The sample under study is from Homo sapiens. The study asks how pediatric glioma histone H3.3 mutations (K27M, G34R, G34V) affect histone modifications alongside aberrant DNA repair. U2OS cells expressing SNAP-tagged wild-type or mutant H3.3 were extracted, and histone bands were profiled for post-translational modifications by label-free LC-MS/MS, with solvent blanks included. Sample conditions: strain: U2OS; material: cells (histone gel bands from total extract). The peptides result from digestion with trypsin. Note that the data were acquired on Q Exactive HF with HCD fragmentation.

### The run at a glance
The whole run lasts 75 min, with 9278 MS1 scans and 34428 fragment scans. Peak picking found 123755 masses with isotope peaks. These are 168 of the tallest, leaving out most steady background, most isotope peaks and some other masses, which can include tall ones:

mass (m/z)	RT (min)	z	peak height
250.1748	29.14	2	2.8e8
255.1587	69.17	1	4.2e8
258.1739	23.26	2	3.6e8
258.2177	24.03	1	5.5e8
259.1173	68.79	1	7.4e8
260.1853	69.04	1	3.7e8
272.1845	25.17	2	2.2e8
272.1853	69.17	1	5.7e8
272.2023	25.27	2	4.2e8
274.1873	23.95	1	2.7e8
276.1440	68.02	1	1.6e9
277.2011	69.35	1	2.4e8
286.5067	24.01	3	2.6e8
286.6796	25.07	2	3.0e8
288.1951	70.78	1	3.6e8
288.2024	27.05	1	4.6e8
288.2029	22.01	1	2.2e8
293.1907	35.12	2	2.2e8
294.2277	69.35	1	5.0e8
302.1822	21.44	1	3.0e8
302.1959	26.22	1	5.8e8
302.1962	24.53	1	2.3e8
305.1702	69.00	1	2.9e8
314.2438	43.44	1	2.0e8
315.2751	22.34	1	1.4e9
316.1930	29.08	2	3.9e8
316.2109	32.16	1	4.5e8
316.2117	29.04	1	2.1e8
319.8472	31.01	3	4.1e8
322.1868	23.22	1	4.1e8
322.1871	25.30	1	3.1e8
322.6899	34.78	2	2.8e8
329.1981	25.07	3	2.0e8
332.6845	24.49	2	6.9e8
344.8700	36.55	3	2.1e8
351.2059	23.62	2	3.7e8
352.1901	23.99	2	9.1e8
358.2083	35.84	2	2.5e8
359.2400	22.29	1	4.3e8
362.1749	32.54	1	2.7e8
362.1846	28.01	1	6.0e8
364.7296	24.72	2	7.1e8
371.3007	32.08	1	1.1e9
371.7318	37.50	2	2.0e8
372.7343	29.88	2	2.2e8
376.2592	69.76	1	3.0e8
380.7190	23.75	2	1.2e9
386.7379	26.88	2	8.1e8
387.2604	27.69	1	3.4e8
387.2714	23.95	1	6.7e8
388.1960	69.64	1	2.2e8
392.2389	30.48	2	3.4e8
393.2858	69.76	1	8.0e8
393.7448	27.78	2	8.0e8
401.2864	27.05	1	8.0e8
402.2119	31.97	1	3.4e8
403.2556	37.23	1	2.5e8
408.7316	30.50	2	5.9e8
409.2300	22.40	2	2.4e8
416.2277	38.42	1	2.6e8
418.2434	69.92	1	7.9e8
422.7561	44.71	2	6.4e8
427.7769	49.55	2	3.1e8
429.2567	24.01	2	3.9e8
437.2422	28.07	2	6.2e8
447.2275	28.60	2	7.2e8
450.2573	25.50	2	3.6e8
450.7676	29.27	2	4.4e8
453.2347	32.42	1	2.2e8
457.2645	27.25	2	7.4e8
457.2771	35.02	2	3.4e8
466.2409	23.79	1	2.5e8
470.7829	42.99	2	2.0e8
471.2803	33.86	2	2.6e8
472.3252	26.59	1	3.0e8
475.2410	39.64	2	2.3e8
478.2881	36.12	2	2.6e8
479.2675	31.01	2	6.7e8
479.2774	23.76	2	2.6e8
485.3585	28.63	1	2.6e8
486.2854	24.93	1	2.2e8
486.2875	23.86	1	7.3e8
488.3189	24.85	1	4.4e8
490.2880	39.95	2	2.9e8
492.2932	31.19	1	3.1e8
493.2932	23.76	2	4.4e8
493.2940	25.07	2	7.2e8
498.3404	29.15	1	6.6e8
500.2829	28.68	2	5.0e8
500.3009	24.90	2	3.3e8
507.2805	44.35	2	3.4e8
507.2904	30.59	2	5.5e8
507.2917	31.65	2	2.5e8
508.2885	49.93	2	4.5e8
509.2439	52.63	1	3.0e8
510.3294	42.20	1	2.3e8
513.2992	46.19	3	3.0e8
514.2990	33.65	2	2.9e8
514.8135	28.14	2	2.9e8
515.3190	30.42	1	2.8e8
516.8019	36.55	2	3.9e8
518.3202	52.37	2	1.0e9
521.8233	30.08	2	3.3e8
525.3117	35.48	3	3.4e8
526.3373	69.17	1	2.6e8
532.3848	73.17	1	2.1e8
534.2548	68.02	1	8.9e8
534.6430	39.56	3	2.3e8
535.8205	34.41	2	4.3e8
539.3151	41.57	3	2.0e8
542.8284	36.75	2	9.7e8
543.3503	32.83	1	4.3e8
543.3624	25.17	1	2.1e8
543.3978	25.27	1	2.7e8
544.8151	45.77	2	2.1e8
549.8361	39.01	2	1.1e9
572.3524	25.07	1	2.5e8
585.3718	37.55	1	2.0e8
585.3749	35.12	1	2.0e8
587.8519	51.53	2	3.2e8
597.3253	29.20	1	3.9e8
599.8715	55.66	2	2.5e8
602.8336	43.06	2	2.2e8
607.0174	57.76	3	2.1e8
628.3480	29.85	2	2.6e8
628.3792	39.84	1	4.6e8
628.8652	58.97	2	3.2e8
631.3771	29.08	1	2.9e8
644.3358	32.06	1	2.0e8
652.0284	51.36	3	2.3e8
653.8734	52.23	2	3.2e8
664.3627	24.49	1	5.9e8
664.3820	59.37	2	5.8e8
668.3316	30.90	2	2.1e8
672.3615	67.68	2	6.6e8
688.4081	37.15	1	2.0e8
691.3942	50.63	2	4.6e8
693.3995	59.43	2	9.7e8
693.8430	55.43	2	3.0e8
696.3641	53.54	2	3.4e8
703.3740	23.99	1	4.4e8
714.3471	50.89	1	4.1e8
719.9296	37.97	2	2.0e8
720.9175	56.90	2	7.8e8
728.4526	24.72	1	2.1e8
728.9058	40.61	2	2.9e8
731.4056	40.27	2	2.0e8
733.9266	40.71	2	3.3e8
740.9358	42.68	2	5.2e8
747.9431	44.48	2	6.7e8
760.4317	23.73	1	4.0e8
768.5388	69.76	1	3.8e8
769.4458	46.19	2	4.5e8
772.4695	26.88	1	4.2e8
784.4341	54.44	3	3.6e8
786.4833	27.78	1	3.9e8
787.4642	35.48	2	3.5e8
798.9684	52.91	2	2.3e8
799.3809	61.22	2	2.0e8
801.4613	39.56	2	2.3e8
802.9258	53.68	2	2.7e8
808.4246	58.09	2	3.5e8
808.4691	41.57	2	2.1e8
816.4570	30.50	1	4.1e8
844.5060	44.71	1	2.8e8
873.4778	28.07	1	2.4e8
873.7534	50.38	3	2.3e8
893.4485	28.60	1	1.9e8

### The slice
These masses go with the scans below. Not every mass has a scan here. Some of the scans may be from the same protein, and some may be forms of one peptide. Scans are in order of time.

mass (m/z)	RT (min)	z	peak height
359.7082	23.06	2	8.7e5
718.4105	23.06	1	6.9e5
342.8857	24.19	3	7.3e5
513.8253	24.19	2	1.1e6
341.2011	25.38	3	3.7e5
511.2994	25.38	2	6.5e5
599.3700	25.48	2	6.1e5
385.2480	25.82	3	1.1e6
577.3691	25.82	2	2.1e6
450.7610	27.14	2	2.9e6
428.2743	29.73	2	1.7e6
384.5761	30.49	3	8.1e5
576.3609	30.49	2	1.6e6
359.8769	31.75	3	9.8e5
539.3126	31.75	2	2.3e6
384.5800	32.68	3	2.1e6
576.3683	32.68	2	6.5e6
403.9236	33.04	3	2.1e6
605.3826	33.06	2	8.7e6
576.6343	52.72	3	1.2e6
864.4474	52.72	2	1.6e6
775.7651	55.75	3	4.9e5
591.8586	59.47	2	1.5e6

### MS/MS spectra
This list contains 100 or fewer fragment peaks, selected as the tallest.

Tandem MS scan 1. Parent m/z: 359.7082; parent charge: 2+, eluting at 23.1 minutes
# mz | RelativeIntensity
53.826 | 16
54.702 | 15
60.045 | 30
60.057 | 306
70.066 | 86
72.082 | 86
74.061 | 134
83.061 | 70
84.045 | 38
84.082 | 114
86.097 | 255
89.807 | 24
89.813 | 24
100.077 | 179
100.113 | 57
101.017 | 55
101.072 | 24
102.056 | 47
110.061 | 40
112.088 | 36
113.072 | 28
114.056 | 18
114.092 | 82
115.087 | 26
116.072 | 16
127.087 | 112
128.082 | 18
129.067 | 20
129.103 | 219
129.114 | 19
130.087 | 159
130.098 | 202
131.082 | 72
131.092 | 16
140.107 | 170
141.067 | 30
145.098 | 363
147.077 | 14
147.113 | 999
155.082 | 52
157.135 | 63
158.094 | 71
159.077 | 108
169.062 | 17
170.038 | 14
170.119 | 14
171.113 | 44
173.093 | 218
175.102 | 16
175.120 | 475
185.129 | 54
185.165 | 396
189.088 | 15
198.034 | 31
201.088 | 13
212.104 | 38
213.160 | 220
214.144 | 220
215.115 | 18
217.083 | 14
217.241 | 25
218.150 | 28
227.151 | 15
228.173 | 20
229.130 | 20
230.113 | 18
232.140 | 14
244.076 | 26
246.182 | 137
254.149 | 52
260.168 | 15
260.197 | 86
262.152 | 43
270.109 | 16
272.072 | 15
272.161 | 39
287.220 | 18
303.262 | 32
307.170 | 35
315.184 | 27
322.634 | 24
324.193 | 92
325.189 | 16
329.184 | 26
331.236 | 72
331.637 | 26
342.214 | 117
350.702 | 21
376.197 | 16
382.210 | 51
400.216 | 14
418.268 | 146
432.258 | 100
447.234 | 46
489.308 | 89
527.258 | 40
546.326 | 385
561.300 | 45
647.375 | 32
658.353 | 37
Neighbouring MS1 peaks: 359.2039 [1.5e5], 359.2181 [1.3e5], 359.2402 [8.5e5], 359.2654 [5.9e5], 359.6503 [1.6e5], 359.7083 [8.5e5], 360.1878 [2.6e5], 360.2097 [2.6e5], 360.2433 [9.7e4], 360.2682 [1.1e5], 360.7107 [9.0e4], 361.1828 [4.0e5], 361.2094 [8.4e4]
Best hit: ATGASK(+56.03)K - 0.90
Protein: Histone H1.1 (H1-1, Q02539)
Fragment matches: 147.11 -> y1, 546.33 -> y5, 145.10 -> a2, 129.10 -> y1-H2O, 173.09 -> b2, 130.09 -> y1-NH3, 418.27 -> y3, 74.06 -> immonium T, 84.08 -> immonium K-NH3, 324.19 -> y6 2+, 489.31 -> y4, 331.24 -> y2, 155.08 -> b2-H2O, 212.10 -> b3-H2O, 647.38 -> y6, 60.05 -> immonium S, 315.18 -> y6-H2O 2+, 350.70 -> parent-H2O 2+, 230.11 -> b3, 131.09 -> y1-NH3 isotope

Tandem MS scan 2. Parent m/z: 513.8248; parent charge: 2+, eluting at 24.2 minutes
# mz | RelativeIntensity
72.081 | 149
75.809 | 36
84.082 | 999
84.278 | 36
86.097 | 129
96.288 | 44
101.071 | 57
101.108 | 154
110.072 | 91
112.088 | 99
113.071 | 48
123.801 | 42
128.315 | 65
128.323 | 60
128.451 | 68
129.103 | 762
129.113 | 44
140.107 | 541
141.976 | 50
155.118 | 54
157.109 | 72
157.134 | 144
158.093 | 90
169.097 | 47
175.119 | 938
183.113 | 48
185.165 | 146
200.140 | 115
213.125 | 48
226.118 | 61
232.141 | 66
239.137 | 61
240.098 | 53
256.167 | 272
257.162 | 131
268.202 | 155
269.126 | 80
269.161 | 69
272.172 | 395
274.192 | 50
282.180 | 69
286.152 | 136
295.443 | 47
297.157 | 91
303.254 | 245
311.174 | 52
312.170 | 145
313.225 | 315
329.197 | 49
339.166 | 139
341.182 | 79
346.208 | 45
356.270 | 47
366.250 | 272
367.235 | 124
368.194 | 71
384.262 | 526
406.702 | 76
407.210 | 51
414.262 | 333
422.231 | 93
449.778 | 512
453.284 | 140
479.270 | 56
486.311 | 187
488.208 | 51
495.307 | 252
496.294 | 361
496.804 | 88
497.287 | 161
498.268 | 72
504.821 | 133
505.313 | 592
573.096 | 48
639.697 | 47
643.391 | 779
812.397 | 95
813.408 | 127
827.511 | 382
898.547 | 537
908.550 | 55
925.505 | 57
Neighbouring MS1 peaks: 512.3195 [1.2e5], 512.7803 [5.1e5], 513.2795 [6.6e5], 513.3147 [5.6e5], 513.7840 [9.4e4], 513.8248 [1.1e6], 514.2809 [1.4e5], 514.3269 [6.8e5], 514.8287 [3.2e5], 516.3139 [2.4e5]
Best hit: KAK(+56.03)KPAATR - 0.90
Protein: Histone H1.1 (H1-1, Q02539)
Fragment matches: 84.08 -> immonium K-NH3, 175.12 -> y1, 643.39 -> y6, 505.31 -> parent-NH3 2+, 898.55 -> y8, 384.26 -> b3, 449.78 -> y8 2+, 827.51 -> y7, 414.26 -> y7 2+, 313.23 -> int K(+56.03)K, 256.17 -> int AK(+56.03), 366.25 -> b3-H2O, 497.29 -> y5-H2O, 101.11 -> a1, 504.82 -> parent-H2O 2+, 367.24 -> b3-NH3, 200.14 -> b2, 112.09 -> immonium R-NH3, 158.09 -> y1-NH3, 341.18 -> int PAAT, 157.11 -> y1-H2O, 498.27 -> y5-NH3, 329.20 -> y3-H2O, 183.11 -> b2-NH3, 356.27 -> a3, 169.10 -> int PA, 129.11 -> immonium R

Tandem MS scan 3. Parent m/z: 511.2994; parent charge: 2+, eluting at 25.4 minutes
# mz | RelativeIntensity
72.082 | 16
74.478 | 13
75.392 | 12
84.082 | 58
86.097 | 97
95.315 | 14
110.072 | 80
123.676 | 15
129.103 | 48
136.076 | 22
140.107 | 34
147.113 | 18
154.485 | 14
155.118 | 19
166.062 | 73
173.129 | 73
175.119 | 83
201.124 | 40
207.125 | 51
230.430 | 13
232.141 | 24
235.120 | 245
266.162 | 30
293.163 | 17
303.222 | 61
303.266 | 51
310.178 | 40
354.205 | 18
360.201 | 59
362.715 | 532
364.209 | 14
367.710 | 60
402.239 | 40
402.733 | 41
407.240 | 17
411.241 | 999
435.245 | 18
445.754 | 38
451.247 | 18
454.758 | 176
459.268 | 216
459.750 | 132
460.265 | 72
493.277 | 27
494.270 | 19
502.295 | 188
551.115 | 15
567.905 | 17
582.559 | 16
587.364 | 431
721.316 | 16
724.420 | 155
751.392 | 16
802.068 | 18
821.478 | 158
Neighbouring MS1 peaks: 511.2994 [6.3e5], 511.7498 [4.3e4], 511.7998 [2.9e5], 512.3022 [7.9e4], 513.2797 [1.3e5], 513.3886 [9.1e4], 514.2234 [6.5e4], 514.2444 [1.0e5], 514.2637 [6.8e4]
Best hit: LSPHKVQGR - 0.99
Protein: Immortalization up-regulated protein (IMUP, Q9GZP8)
Fragment matches: 411.24 -> y7 2+, 362.72 -> y6 2+, 587.36 -> y5, 235.12 -> int PH, 459.27 -> y4, 502.30 -> parent-H2O 2+, 454.76 -> y8 2+, 821.48 -> y7, 724.42 -> y6, 86.10 -> immonium L/I, 175.12 -> y1, 110.07 -> immonium H, 173.13 -> a2, 360.20 -> y3, 84.08 -> immonium K-NH3, 207.13 -> int PH-CO, 402.73 -> y7-NH3 2+, 201.12 -> b2, 445.75 -> y8-H2O 2+, 266.16 -> int HK, 232.14 -> y2, 354.21 -> y6-NH3 2+, 72.08 -> immonium V

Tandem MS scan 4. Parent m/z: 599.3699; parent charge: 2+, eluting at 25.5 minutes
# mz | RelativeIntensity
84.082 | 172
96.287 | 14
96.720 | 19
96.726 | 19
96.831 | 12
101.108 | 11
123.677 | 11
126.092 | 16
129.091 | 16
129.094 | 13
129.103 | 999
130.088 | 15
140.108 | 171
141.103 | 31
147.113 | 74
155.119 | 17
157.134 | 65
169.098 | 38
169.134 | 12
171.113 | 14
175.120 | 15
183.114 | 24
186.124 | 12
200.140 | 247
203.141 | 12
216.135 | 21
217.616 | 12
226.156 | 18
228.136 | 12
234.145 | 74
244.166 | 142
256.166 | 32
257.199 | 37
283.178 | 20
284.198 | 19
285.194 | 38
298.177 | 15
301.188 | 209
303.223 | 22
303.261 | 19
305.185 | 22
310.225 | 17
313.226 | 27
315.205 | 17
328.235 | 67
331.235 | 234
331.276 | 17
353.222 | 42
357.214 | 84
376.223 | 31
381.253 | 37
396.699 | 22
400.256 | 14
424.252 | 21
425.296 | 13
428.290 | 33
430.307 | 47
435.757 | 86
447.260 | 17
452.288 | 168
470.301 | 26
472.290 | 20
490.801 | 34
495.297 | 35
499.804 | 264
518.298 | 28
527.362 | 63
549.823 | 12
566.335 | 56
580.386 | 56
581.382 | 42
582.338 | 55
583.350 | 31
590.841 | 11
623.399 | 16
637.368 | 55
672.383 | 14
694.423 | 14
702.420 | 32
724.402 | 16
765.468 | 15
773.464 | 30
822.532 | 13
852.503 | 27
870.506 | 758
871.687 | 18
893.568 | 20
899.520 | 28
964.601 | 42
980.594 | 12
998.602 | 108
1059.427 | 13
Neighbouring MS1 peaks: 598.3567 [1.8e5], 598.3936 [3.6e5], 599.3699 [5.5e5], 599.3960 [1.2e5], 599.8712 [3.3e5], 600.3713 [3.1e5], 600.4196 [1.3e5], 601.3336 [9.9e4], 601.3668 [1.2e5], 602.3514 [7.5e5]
Best hit: AKKPAK(+56.03)AAAASK - 0.90
Protein: Histone H1.1 (H1-1, Q02539)
Fragment matches: 129.10 -> y1-H2O, 870.51 -> y9, 499.80 -> y10 2+, 200.14 -> b2, 84.08 -> immonium K-NH3, 998.60 -> y10, 435.76 -> y9 2+, 234.15 -> y2, 147.11 -> y1, 328.24 -> b3, 566.34 -> int PAK(+56.03)AAA, 964.60 -> b10, 353.22 -> int PAK(+56.03), 495.30 -> int PAK(+56.03)AA, 490.80 -> y10-H2O 2+, 702.42 -> y7, 376.22 -> y4, 773.46 -> y8, 518.30 -> y6, 852.50 -> y9-H2O, 183.11 -> b2-NH3, 305.19 -> y3, 216.14 -> y2-H2O, 893.57 -> b9, 447.26 -> y5, 310.23 -> b3-H2O, 130.09 -> y1-NH3, 822.53 -> b8, 425.30 -> b4, 980.59 -> y10-H2O, 101.11 -> immonium K

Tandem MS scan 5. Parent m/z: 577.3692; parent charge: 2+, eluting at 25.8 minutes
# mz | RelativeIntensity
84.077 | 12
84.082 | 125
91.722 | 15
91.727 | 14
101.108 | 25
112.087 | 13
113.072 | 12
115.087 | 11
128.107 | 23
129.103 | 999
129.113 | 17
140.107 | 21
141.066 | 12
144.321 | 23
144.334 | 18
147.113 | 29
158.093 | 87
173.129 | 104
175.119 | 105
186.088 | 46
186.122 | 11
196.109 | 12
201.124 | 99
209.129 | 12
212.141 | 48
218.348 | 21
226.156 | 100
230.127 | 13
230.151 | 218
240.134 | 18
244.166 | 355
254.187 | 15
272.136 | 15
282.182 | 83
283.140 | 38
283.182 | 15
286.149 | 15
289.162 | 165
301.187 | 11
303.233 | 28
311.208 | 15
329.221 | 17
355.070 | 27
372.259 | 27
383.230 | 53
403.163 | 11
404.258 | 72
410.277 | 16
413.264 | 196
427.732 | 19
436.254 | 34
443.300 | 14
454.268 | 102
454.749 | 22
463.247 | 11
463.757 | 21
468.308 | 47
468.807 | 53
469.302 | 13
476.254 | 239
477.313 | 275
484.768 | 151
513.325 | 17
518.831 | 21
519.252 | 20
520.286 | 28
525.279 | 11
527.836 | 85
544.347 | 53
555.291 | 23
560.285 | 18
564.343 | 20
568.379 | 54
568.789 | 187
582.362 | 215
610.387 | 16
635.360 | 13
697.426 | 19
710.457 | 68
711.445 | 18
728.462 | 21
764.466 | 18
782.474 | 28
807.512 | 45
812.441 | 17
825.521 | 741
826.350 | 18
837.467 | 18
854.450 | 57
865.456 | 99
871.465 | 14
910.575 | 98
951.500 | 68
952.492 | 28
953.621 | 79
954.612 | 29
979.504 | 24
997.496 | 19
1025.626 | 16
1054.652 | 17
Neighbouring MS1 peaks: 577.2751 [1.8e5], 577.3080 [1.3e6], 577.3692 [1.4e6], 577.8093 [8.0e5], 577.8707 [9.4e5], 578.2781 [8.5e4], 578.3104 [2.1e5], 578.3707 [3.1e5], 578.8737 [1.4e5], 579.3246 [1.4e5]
Best hit: VTKPK(+56.03)TAKPK - 0.90
Protein: Histone H1.1 (H1-1, Q02539)
Fragment matches: 129.10 -> y1-H2O, 825.52 -> y7, 244.17 -> y2, 477.31 -> y8 2+, 582.36 -> int PK(+56.03)TAK, 413.26 -> y7 2+, 84.08 -> immonium K-NH3, 173.13 -> a2, 454.27 -> int PK(+56.03)TA, 226.16 -> y2-H2O, 201.12 -> b2, 910.58 -> b8, 527.84 -> y9 2+, 953.62 -> y8, 404.26 -> y7-H2O 2+, 710.46 -> y6-H2O, 544.35 -> y5, 383.23 -> b7-NH3 2+, 468.81 -> y8-NH3 2+, 468.31 -> y8-H2O 2+, 807.51 -> y7-H2O, 147.11 -> y1, 782.47 -> b7, 372.26 -> y3, 101.11 -> immonium K, 518.83 -> y9-H2O 2+, 728.46 -> y6, 764.47 -> b7-H2O, 711.45 -> b6, 329.22 -> b3, 1054.65 -> y9, 610.39 -> b5, 410.28 -> int KPK(+56.03), 311.21 -> b3-H2O, 443.30 -> y4, 301.19 -> int TAK

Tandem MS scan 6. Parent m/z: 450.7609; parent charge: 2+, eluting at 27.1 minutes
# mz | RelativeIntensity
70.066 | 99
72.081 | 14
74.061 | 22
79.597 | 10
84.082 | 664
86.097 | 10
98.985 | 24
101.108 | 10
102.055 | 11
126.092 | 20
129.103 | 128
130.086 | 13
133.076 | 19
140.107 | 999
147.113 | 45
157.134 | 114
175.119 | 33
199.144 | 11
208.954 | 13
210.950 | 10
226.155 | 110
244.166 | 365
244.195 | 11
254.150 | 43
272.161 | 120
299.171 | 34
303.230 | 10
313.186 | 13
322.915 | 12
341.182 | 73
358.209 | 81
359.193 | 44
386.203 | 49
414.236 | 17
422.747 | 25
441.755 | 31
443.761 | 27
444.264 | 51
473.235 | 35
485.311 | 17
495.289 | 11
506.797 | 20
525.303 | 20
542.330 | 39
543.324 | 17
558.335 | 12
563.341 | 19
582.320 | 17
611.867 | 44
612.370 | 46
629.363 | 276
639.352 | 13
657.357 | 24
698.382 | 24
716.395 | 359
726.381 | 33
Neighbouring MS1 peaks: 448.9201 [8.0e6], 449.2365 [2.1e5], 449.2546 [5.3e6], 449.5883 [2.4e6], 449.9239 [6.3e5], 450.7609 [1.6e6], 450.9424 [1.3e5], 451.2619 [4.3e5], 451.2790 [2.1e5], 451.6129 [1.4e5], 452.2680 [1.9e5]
Best hit: K(+56.03)SSK(+56.03)NPK - 0.65 or (+56.03)-KSSK(+56.03)NPK - 0.20
Protein: Histone H1.1 (H1-1, Q02539)
Fragment matches under the best match: 84.08 -> immonium K-NH3, 244.17 -> y2, 716.40 -> y6, 629.36 -> y5, 129.10 -> y1-H2O, 272.16 -> b2, 157.13 -> a1, 226.16 -> y2-H2O, 70.07 -> immonium P, 358.21 -> y3, 341.18 -> b3-H2O, 386.20 -> int SK(+56.03)N, 147.11 -> y1, 359.19 -> b3, 254.15 -> b2-H2O, 542.33 -> y4, 473.24 -> int SSK(+56.03)N, 299.17 -> int K(+56.03)N, 441.76 -> parent-H2O 2+, 657.36 -> b5, 698.38 -> y6-H2O, 525.30 -> b4-H2O, 130.09 -> y1-NH3, 639.35 -> b5-H2O, 101.11 -> immonium K

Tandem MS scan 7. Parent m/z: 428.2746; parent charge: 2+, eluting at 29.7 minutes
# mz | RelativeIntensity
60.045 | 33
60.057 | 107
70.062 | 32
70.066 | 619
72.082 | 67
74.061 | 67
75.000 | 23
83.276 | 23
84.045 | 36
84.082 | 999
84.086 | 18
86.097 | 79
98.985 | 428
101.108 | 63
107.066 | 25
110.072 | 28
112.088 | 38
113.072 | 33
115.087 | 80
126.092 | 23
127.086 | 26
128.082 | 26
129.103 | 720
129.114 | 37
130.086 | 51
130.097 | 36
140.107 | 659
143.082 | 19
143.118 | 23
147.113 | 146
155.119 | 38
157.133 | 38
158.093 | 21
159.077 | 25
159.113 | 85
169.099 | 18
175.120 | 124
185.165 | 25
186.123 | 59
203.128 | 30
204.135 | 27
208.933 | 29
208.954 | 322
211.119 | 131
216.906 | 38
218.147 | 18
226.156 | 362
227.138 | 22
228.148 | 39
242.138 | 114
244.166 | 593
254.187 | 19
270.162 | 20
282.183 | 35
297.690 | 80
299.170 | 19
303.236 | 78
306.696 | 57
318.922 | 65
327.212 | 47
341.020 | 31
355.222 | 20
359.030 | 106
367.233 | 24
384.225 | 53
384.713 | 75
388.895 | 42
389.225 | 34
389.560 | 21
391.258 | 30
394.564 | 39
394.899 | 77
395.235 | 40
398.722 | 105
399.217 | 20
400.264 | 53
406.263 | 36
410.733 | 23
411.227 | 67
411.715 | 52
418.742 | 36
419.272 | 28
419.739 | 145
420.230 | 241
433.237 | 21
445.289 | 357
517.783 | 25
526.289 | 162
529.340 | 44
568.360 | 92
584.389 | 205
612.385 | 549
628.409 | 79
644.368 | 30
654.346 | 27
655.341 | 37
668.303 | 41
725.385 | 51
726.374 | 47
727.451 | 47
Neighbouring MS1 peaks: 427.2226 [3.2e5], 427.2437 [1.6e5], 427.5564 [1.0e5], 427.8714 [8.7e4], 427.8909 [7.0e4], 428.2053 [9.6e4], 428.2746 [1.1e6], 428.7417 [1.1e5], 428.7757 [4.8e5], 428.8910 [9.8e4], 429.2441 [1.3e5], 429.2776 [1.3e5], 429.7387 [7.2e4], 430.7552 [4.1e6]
Best hit: ARVTK(+56.03)PK - 0.80
Protein: Histone H1.1 (H1-1, Q02539), if the peptide is right
Fragment matches: 84.08 -> immonium K-NH3, 129.10 -> y1-H2O, 70.07 -> immonium P, 244.17 -> y2, 612.39 -> b5, 226.16 -> y2-H2O, 584.39 -> a5, 147.11 -> y1, 211.12 -> b2-NH3, 297.69 -> b5-H2O 2+, 628.41 -> y5, 72.08 -> immonium V, 74.06 -> immonium T, 101.11 -> immonium K, 306.70 -> b5 2+, 130.09 -> y1-NH3, 327.21 -> b3, 529.34 -> y4, 228.15 -> b2, 112.09 -> immonium R-NH3, 129.11 -> immonium R, 419.27 -> parent-H2O 2+, 227.14 -> y2-NH3, 355.22 -> b6 2+

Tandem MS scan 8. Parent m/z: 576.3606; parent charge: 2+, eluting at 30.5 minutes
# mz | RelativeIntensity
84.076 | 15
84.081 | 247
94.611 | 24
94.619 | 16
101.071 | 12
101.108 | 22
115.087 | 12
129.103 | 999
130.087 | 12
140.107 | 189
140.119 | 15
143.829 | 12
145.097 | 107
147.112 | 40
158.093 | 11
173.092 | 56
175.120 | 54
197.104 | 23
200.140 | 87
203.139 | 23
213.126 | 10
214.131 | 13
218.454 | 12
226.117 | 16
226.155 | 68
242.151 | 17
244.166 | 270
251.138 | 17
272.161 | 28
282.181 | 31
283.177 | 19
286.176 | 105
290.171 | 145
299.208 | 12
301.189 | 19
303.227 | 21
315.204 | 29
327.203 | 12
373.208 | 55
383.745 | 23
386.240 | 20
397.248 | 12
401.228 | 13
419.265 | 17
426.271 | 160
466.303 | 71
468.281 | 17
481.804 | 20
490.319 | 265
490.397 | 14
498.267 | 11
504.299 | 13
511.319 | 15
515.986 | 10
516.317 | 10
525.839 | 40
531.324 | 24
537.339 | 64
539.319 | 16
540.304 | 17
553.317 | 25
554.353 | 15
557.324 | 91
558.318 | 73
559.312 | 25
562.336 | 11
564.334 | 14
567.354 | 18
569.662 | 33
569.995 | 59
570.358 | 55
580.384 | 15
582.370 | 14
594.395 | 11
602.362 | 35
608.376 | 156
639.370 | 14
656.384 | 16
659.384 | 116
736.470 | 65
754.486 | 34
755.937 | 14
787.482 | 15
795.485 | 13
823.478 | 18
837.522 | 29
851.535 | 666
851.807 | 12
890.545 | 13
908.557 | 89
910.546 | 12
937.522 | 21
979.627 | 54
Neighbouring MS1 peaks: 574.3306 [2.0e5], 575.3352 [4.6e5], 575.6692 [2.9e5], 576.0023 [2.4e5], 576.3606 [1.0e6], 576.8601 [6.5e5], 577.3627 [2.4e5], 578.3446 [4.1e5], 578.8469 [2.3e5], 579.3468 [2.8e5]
Best hit: TAKPK(+56.03)K(+56.03)AAPK - 0.90
Protein: Histone H1.1 (H1-1, Q02539)
Fragment matches: 129.10 -> y1-H2O, 851.54 -> y7, 244.17 -> y2, 490.32 -> y8 2+, 84.08 -> immonium K-NH3, 426.27 -> y7 2+, 608.38 -> int PK(+56.03)K(+56.03)AA, 145.10 -> a2, 908.56 -> b8, 466.30 -> int PK(+56.03)K(+56.03), 226.16 -> y2-H2O, 537.34 -> int PK(+56.03)K(+56.03)A, 173.09 -> b2, 570.36 -> y5, 979.63 -> y8, 525.84 -> y9 2+, 147.11 -> y1, 754.49 -> y6, 315.20 -> y3, 837.52 -> b7, 383.75 -> b6 2+, 101.11 -> immonium K, 481.80 -> y8-NH3 2+, 386.24 -> y4, 301.19 -> b3, 283.18 -> b3-H2O, 567.35 -> parent-H2O 2+, 419.27 -> b7 2+, 582.37 -> b5, 890.55 -> b8-H2O, 130.09 -> y1-NH3, 327.20 -> int K(+56.03)AA, 594.40 -> int KPK(+56.03)K(+56.03)

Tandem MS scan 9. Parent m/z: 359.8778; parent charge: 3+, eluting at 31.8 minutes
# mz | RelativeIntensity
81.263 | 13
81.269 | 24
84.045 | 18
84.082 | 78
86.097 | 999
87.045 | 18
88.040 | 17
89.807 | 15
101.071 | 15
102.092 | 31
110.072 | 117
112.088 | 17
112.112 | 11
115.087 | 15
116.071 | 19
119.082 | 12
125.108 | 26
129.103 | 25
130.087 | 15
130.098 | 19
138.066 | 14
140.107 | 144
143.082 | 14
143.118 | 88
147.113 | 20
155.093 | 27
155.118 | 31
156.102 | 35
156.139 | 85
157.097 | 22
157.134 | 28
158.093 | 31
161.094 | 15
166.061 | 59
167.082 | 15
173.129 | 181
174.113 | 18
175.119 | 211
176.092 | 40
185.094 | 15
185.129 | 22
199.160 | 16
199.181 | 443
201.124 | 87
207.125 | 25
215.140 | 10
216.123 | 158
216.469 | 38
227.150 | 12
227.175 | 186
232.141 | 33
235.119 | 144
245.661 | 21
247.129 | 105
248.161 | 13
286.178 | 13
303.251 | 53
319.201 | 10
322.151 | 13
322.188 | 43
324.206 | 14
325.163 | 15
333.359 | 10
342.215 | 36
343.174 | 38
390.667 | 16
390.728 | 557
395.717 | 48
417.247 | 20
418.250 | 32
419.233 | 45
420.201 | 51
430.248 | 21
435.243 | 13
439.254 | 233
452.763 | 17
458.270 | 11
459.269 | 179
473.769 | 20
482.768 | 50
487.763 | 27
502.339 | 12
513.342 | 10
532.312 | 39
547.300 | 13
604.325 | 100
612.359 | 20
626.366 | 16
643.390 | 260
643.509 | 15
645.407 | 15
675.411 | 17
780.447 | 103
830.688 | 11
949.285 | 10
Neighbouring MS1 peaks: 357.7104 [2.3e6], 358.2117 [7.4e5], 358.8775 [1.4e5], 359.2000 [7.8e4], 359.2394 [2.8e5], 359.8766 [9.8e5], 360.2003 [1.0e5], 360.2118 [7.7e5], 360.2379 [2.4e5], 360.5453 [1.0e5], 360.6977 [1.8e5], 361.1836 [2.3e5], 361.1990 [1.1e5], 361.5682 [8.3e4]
Relative to scan 3, the neutral mass is about 56.03 Da heavier. Recurring here: scan 3's b2, y1, y2 and y4. Moved by the same mass, divided by the ion's charge: scan 3's y5 to 643.39, y6 to 780.45, y6 2+ to 390.73, y7 2+ to 439.25, y8 2+ to 482.77.
Best hit: LSPHK(+56.03)VQGR - 0.90
Protein: Immortalization up-regulated protein (IMUP, Q9GZP8)
Fragment matches: 86.10 -> immonium L/I, 390.73 -> y6 2+, 643.39 -> y5, 439.25 -> y7 2+, 175.12 -> y1, 173.13 -> a2, 459.27 -> y4, 235.12 -> int PH, 110.07 -> immonium H, 780.45 -> y6, 201.12 -> b2, 482.77 -> y8 2+, 322.19 -> int HK(+56.03), 343.17 -> y3-NH3, 232.14 -> y2, 158.09 -> y1-NH3, 207.13 -> int PH-CO, 157.10 -> int SP-CO, 473.77 -> y8-H2O 2+, 84.05 -> immonium Q-NH3, 112.09 -> immonium R-NH3, 626.37 -> y5-NH3, 167.08 -> int SP-H2O, 185.09 -> int SP, 101.07 -> immonium Q, 322.15 -> int SPH

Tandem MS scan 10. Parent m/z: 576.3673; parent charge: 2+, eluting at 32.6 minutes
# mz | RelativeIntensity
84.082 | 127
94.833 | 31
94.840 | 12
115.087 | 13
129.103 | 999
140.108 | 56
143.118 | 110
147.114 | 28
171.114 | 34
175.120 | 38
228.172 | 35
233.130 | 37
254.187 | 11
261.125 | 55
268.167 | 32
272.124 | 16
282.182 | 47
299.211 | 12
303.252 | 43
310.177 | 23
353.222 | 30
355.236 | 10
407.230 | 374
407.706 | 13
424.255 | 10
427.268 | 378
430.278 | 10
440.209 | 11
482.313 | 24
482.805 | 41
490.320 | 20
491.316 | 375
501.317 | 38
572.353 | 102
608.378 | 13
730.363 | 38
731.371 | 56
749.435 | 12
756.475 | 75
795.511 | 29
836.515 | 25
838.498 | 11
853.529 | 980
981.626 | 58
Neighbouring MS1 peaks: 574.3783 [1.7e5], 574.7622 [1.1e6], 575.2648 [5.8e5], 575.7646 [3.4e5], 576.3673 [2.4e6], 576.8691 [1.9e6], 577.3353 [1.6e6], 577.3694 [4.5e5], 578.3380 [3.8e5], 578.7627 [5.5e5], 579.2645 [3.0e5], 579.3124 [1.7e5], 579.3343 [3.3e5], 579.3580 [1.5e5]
Best hit: AVKPK(+56.03)AAK(+56.03)AR - 0.90
Protein: Histone H1.1 (H1-1, Q02539)
Fragment matches: 853.53 -> y7, 427.27 -> y7 2+, 491.32 -> y8 2+, 84.08 -> immonium K-NH3, 143.12 -> a2, 572.35 -> y5, 756.48 -> y6, 981.63 -> y8, 282.18 -> b3-NH3, 482.81 -> y8-NH3 2+, 175.12 -> y1, 501.32 -> y4, 228.17 -> int VK, 171.11 -> b2, 353.22 -> b7-NH3 2+, 608.38 -> int PK(+56.03)AAK(+56.03), 299.21 -> b3, 424.26 -> int PK(+56.03)AA, 430.28 -> y3

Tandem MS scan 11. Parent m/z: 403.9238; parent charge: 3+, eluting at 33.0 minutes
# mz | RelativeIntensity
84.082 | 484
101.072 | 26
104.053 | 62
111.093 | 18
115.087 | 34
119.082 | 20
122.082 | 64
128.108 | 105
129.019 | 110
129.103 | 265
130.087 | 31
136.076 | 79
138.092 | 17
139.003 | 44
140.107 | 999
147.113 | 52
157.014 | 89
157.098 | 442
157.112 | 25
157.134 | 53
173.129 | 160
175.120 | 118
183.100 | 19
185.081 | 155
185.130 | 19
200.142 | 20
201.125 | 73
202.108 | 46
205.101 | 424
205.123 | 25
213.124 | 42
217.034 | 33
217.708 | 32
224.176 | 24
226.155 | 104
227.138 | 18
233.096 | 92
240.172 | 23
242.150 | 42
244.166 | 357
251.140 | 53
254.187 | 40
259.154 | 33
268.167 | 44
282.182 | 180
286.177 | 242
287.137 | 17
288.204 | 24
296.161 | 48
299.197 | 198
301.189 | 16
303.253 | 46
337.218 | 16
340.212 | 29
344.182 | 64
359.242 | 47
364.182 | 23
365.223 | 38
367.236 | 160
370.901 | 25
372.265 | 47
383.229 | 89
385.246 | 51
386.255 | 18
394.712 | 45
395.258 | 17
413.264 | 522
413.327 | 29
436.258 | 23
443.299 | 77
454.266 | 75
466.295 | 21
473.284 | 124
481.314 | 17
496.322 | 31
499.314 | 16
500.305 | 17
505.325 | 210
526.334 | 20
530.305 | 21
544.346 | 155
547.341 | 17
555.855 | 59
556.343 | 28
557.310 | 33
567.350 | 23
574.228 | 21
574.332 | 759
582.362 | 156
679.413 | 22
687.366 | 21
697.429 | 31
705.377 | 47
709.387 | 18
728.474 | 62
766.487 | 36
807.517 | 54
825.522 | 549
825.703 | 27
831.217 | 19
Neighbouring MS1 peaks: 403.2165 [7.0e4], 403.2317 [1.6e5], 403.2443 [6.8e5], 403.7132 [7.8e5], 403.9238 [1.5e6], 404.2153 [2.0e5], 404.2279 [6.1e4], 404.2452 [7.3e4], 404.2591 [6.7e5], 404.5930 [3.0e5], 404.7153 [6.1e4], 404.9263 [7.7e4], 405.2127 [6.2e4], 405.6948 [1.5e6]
Relative to scan 5, this peptide measures about 56.03 Da heavier. Shared peaks include that scan's y1, y2, y3, y4, y5, y6, y7 and y7 2+. Moved by the same mass, divided by the ion's charge: scan 5's b3 to 385.25, y8 2+ to 505.33, y9 2+ to 555.86.
Best hit: VTK(+56.03)PK(+56.03)TAKPK - 0.90
Protein: Histone H1.1 (H1-1, Q02539)
Fragment matches: 825.52 -> y7, 413.26 -> y7 2+, 84.08 -> immonium K-NH3, 244.17 -> y2, 129.10 -> y1-H2O, 505.33 -> y8 2+, 367.24 -> b3-H2O, 173.13 -> a2, 582.36 -> int PK(+56.03)TAK, 544.35 -> y5, 226.16 -> y2-H2O, 383.23 -> int TK(+56.03)P, 443.30 -> y4, 454.27 -> int PK(+56.03)TA, 201.13 -> b2, 728.47 -> y6, 555.86 -> y9 2+, 807.52 -> y7-H2O, 147.11 -> y1, 385.25 -> b3, 372.27 -> y3, 365.22 -> int TK(+56.03)P-H2O, 496.32 -> y8-H2O 2+, 130.09 -> y1-NH3, 370.90 -> y9 3+, 567.35 -> int TK(+56.03)PK(+56.03), 679.41 -> int PK(+56.03)TAKP, 526.33 -> y5-H2O, 227.14 -> y2-NH3, 547.34 -> y9-NH3 2+, 337.22 -> y8 3+, 301.19 -> int TAK

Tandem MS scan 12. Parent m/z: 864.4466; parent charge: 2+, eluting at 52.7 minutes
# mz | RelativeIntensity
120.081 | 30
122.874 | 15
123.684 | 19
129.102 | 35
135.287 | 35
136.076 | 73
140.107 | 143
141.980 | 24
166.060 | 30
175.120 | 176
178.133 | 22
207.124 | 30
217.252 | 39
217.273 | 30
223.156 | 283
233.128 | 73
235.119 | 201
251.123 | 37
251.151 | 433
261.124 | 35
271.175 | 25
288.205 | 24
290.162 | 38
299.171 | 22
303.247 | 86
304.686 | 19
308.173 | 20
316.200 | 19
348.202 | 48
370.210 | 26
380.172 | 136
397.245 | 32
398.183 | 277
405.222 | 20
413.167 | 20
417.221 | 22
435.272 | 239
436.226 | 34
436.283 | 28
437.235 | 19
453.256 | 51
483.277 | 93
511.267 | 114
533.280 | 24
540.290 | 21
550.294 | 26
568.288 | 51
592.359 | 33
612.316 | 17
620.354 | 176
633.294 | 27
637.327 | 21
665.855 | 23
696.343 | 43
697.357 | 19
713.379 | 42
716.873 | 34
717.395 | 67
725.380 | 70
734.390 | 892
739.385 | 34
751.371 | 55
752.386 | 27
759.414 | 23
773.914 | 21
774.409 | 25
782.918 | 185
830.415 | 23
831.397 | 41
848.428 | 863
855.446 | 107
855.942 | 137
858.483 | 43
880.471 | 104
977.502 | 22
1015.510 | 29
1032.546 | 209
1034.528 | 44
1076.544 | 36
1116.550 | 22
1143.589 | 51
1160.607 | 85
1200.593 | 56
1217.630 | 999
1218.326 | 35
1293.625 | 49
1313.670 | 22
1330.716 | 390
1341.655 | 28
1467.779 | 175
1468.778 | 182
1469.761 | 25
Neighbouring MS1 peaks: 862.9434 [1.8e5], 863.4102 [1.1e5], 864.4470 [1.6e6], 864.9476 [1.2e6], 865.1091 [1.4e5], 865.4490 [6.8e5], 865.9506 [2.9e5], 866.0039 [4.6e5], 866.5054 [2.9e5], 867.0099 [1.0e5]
Best hit: YPHLGQK(+56.03)PGGSDFLR - 0.90
Protein: cAMP-regulated phosphoprotein 19 (ARPP19, P56211)
Fragment matches: 1217.63 -> y11, 734.39 -> y13 2+, 848.43 -> y8, 251.15 -> int HL, 1330.72 -> y12, 223.16 -> int HL-CO, 398.18 -> b3, 435.27 -> y3, 1032.55 -> y9, 235.12 -> int PH, 782.92 -> y14 2+, 1468.78 -> y13 isotope, 175.12 -> y1, 1467.78 -> y13, 855.94 -> parent-NH3 2+, 380.17 -> b3-H2O, 511.27 -> b4, 855.45 -> parent-H2O 2+, 880.47 -> b7, 1160.61 -> y10, 136.08 -> immonium Y, 233.13 -> a2, 725.38 -> y13-H2O 2+, 1200.59 -> y11-NH3, 751.37 -> y7, 568.29 -> b5, 1143.59 -> y10-NH3, 1293.63 -> b12, 348.20 -> int PHL, 1034.53 -> b9, 696.34 -> b6, 831.40 -> y8-NH3, 261.12 -> b2, 120.08 -> immonium F, 207.12 -> int PH-CO, 1015.51 -> y9-NH3, 370.21 -> int GQK(+56.03), 550.29 -> y4, 271.18 -> y2-NH3, 774.41 -> y14-NH3 2+, 533.28 -> y4-NH3, 288.21 -> y2, 830.42 -> y8-H2O, 665.86 -> y12 2+, 1313.67 -> y12-NH3, 299.17 -> int LGQ, 637.33 -> y5, 540.29 -> a5, 773.91 -> y14-H2O 2+, 308.17 -> int HLG, 405.22 -> int PHLG

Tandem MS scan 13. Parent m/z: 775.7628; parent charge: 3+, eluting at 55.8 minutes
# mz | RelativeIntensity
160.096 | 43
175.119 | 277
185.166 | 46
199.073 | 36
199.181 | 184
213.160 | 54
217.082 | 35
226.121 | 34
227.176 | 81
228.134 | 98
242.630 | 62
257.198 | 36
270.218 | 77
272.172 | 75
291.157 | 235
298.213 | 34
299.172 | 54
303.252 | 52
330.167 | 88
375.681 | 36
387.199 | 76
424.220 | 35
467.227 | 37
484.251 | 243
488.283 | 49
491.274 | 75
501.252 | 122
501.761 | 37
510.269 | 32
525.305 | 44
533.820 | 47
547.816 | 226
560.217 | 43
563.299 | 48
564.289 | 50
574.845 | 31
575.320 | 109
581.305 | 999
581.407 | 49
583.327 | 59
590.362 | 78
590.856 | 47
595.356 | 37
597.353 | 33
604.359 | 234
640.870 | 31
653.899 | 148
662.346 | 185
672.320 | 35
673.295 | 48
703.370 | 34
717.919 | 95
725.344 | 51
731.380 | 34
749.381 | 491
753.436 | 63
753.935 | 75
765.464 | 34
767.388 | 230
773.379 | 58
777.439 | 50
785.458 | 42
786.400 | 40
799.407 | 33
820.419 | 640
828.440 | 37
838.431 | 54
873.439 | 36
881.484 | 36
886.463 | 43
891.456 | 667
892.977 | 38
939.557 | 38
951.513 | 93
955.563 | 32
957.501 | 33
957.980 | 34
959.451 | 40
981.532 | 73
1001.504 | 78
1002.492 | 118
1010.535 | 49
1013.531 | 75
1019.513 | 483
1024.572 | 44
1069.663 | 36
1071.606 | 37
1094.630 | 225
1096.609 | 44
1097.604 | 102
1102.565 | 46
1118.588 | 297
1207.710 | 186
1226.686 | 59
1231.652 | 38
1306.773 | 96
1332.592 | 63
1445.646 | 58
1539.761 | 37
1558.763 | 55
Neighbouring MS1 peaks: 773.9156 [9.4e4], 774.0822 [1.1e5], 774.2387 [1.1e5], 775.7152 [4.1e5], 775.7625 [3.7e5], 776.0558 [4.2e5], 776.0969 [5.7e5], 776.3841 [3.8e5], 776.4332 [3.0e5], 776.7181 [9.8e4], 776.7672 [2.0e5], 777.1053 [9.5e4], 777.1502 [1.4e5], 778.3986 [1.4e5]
Best hit: KKPAGPSVSELIVQAASSSK(+56.03)ER - 0.90
Protein: Histone H1.1 (H1-1, Q02539)
Fragment matches: 891.46 -> y8, 820.42 -> y7, 749.38 -> y6, 1019.51 -> y9, 1118.59 -> y10, 175.12 -> y1, 604.36 -> b12 2+, 547.82 -> b11 2+, 1094.63 -> b11, 1207.71 -> b12, 662.35 -> y5, 199.18 -> int LI-CO, 653.90 -> b13 2+, 501.25 -> y9-H2O 2+, 1002.49 -> y9-NH3, 575.32 -> y4, 228.13 -> int VQ, 1306.77 -> b13, 717.92 -> b14 2+, 330.17 -> int SEL, 227.18 -> int LI, 1001.50 -> y9-H2O, 491.27 -> b10 2+, 753.94 -> b15 2+ isotope, 981.53 -> b10, 753.44 -> b15 2+, 299.17 -> int VQA, 213.16 -> int IV, 488.28 -> y3, 185.17 -> int IV-CO, 1231.65 -> y11, 595.36 -> b12-H2O 2+, 873.44 -> y8-H2O, 199.07 -> int SE-H2O, 257.20 -> b2, 217.08 -> int SE, 765.46 -> b8, 731.38 -> y6-H2O, 226.12 -> int PAG, 510.27 -> y9 2+

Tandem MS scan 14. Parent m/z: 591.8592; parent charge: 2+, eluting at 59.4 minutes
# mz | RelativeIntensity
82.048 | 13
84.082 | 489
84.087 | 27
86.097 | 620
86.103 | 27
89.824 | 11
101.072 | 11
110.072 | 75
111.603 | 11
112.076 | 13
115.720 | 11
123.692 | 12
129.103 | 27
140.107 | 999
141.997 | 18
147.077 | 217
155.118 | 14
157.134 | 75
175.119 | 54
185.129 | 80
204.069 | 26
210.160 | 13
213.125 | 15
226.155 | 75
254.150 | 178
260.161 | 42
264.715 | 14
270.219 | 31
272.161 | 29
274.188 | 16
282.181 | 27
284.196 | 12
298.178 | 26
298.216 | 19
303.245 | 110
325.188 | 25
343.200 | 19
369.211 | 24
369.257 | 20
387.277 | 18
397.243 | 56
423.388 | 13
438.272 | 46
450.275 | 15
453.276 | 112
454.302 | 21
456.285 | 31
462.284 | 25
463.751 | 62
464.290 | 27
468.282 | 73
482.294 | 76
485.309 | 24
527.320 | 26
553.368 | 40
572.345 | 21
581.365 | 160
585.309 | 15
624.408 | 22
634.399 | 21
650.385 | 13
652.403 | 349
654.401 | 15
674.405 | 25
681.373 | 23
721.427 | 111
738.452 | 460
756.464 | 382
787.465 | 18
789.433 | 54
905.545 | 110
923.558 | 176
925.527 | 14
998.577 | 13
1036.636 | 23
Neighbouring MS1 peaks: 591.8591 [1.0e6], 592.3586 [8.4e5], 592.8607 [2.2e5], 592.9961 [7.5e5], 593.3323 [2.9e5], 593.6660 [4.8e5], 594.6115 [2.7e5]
Best hit: (+56.03)-KPSLVASK(+56.03)LAG - 0.45 or K(+56.03)PSLVASK(+56.03)LAG - 0.40
Protein: cAMP-regulated phosphoprotein 19 (ARPP19, P56211)
Fragment matches under the best match: 86.10 -> immonium L/I, 84.08 -> immonium K-NH3, 652.40 -> b6, 147.08 -> y2, 923.56 -> b8, 581.37 -> b5, 453.28 -> b8-H2O 2+, 721.43 -> b7-H2O, 905.55 -> b8-H2O, 185.13 -> b1, 482.29 -> b4, 157.13 -> a1, 468.28 -> int PSLVA, 397.24 -> int PSLV, 260.16 -> y3, 553.37 -> a5, 456.29 -> int ASK(+56.03)L, 464.29 -> b4-H2O, 282.18 -> b2, 298.18 -> int PSL, 325.19 -> int ASK(+56.03)-H2O, 462.28 -> b8 2+, 369.21 -> b3, 1036.64 -> b9, 624.41 -> a6, 454.30 -> a4, 634.40 -> b6-H2O, 343.20 -> int ASK(+56.03), 998.58 -> y10, 284.20 -> int LVA

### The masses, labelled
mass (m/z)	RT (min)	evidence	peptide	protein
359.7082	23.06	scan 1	ATGASK(+56.03)K	H1-1
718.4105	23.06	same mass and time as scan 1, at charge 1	ATGASK(+56.03)K	H1-1
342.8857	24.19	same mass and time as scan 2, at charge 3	KAK(+56.03)KPAATR	H1-1
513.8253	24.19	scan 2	KAK(+56.03)KPAATR	H1-1
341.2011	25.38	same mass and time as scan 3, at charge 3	LSPHKVQGR	IMUP
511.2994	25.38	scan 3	LSPHKVQGR	IMUP
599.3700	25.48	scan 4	AKKPAK(+56.03)AAAASK	H1-1
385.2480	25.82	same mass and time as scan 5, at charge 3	VTKPK(+56.03)TAKPK	H1-1
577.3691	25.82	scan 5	VTKPK(+56.03)TAKPK	H1-1
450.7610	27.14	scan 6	K(+56.03)SSK(+56.03)NPK (site uncertain)	H1-1
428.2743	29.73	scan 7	ARVTK(+56.03)PK (uncertain)	H1-1, if the peptide is right
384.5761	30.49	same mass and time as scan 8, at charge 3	TAKPK(+56.03)K(+56.03)AAPK	H1-1
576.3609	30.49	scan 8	TAKPK(+56.03)K(+56.03)AAPK	H1-1
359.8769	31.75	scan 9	LSPHK(+56.03)VQGR	IMUP
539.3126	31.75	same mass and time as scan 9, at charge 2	LSPHK(+56.03)VQGR	IMUP
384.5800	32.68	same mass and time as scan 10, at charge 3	AVKPK(+56.03)AAK(+56.03)AR	H1-1
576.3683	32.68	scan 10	AVKPK(+56.03)AAK(+56.03)AR	H1-1
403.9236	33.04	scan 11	VTK(+56.03)PK(+56.03)TAKPK	H1-1
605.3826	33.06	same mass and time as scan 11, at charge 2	VTK(+56.03)PK(+56.03)TAKPK	H1-1
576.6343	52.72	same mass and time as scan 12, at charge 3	YPHLGQK(+56.03)PGGSDFLR	ARPP19
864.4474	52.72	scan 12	YPHLGQK(+56.03)PGGSDFLR	ARPP19
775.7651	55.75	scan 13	KKPAGPSVSELIVQAASSSK(+56.03)ER	H1-1
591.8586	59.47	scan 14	(+56.03)-KPSLVASK(+56.03)LAG (site uncertain)	ARPP19

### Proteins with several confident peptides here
- Scans 1, 2, 4, 5, 6, 8, 10, 11 and 13: 8 peptides of Histone H1.1 (H1-1, Q02539). These scans cover residues 24-57, 132-138, 155-170 and 189-213 of its 215 residues. Scan 7 may belong here too.
- Scans 12 and 14: 2 peptides of cAMP-regulated phosphoprotein 19 (ARPP19, P56211). These scans cover residues 36-50 and 102-112 of its 112 residues.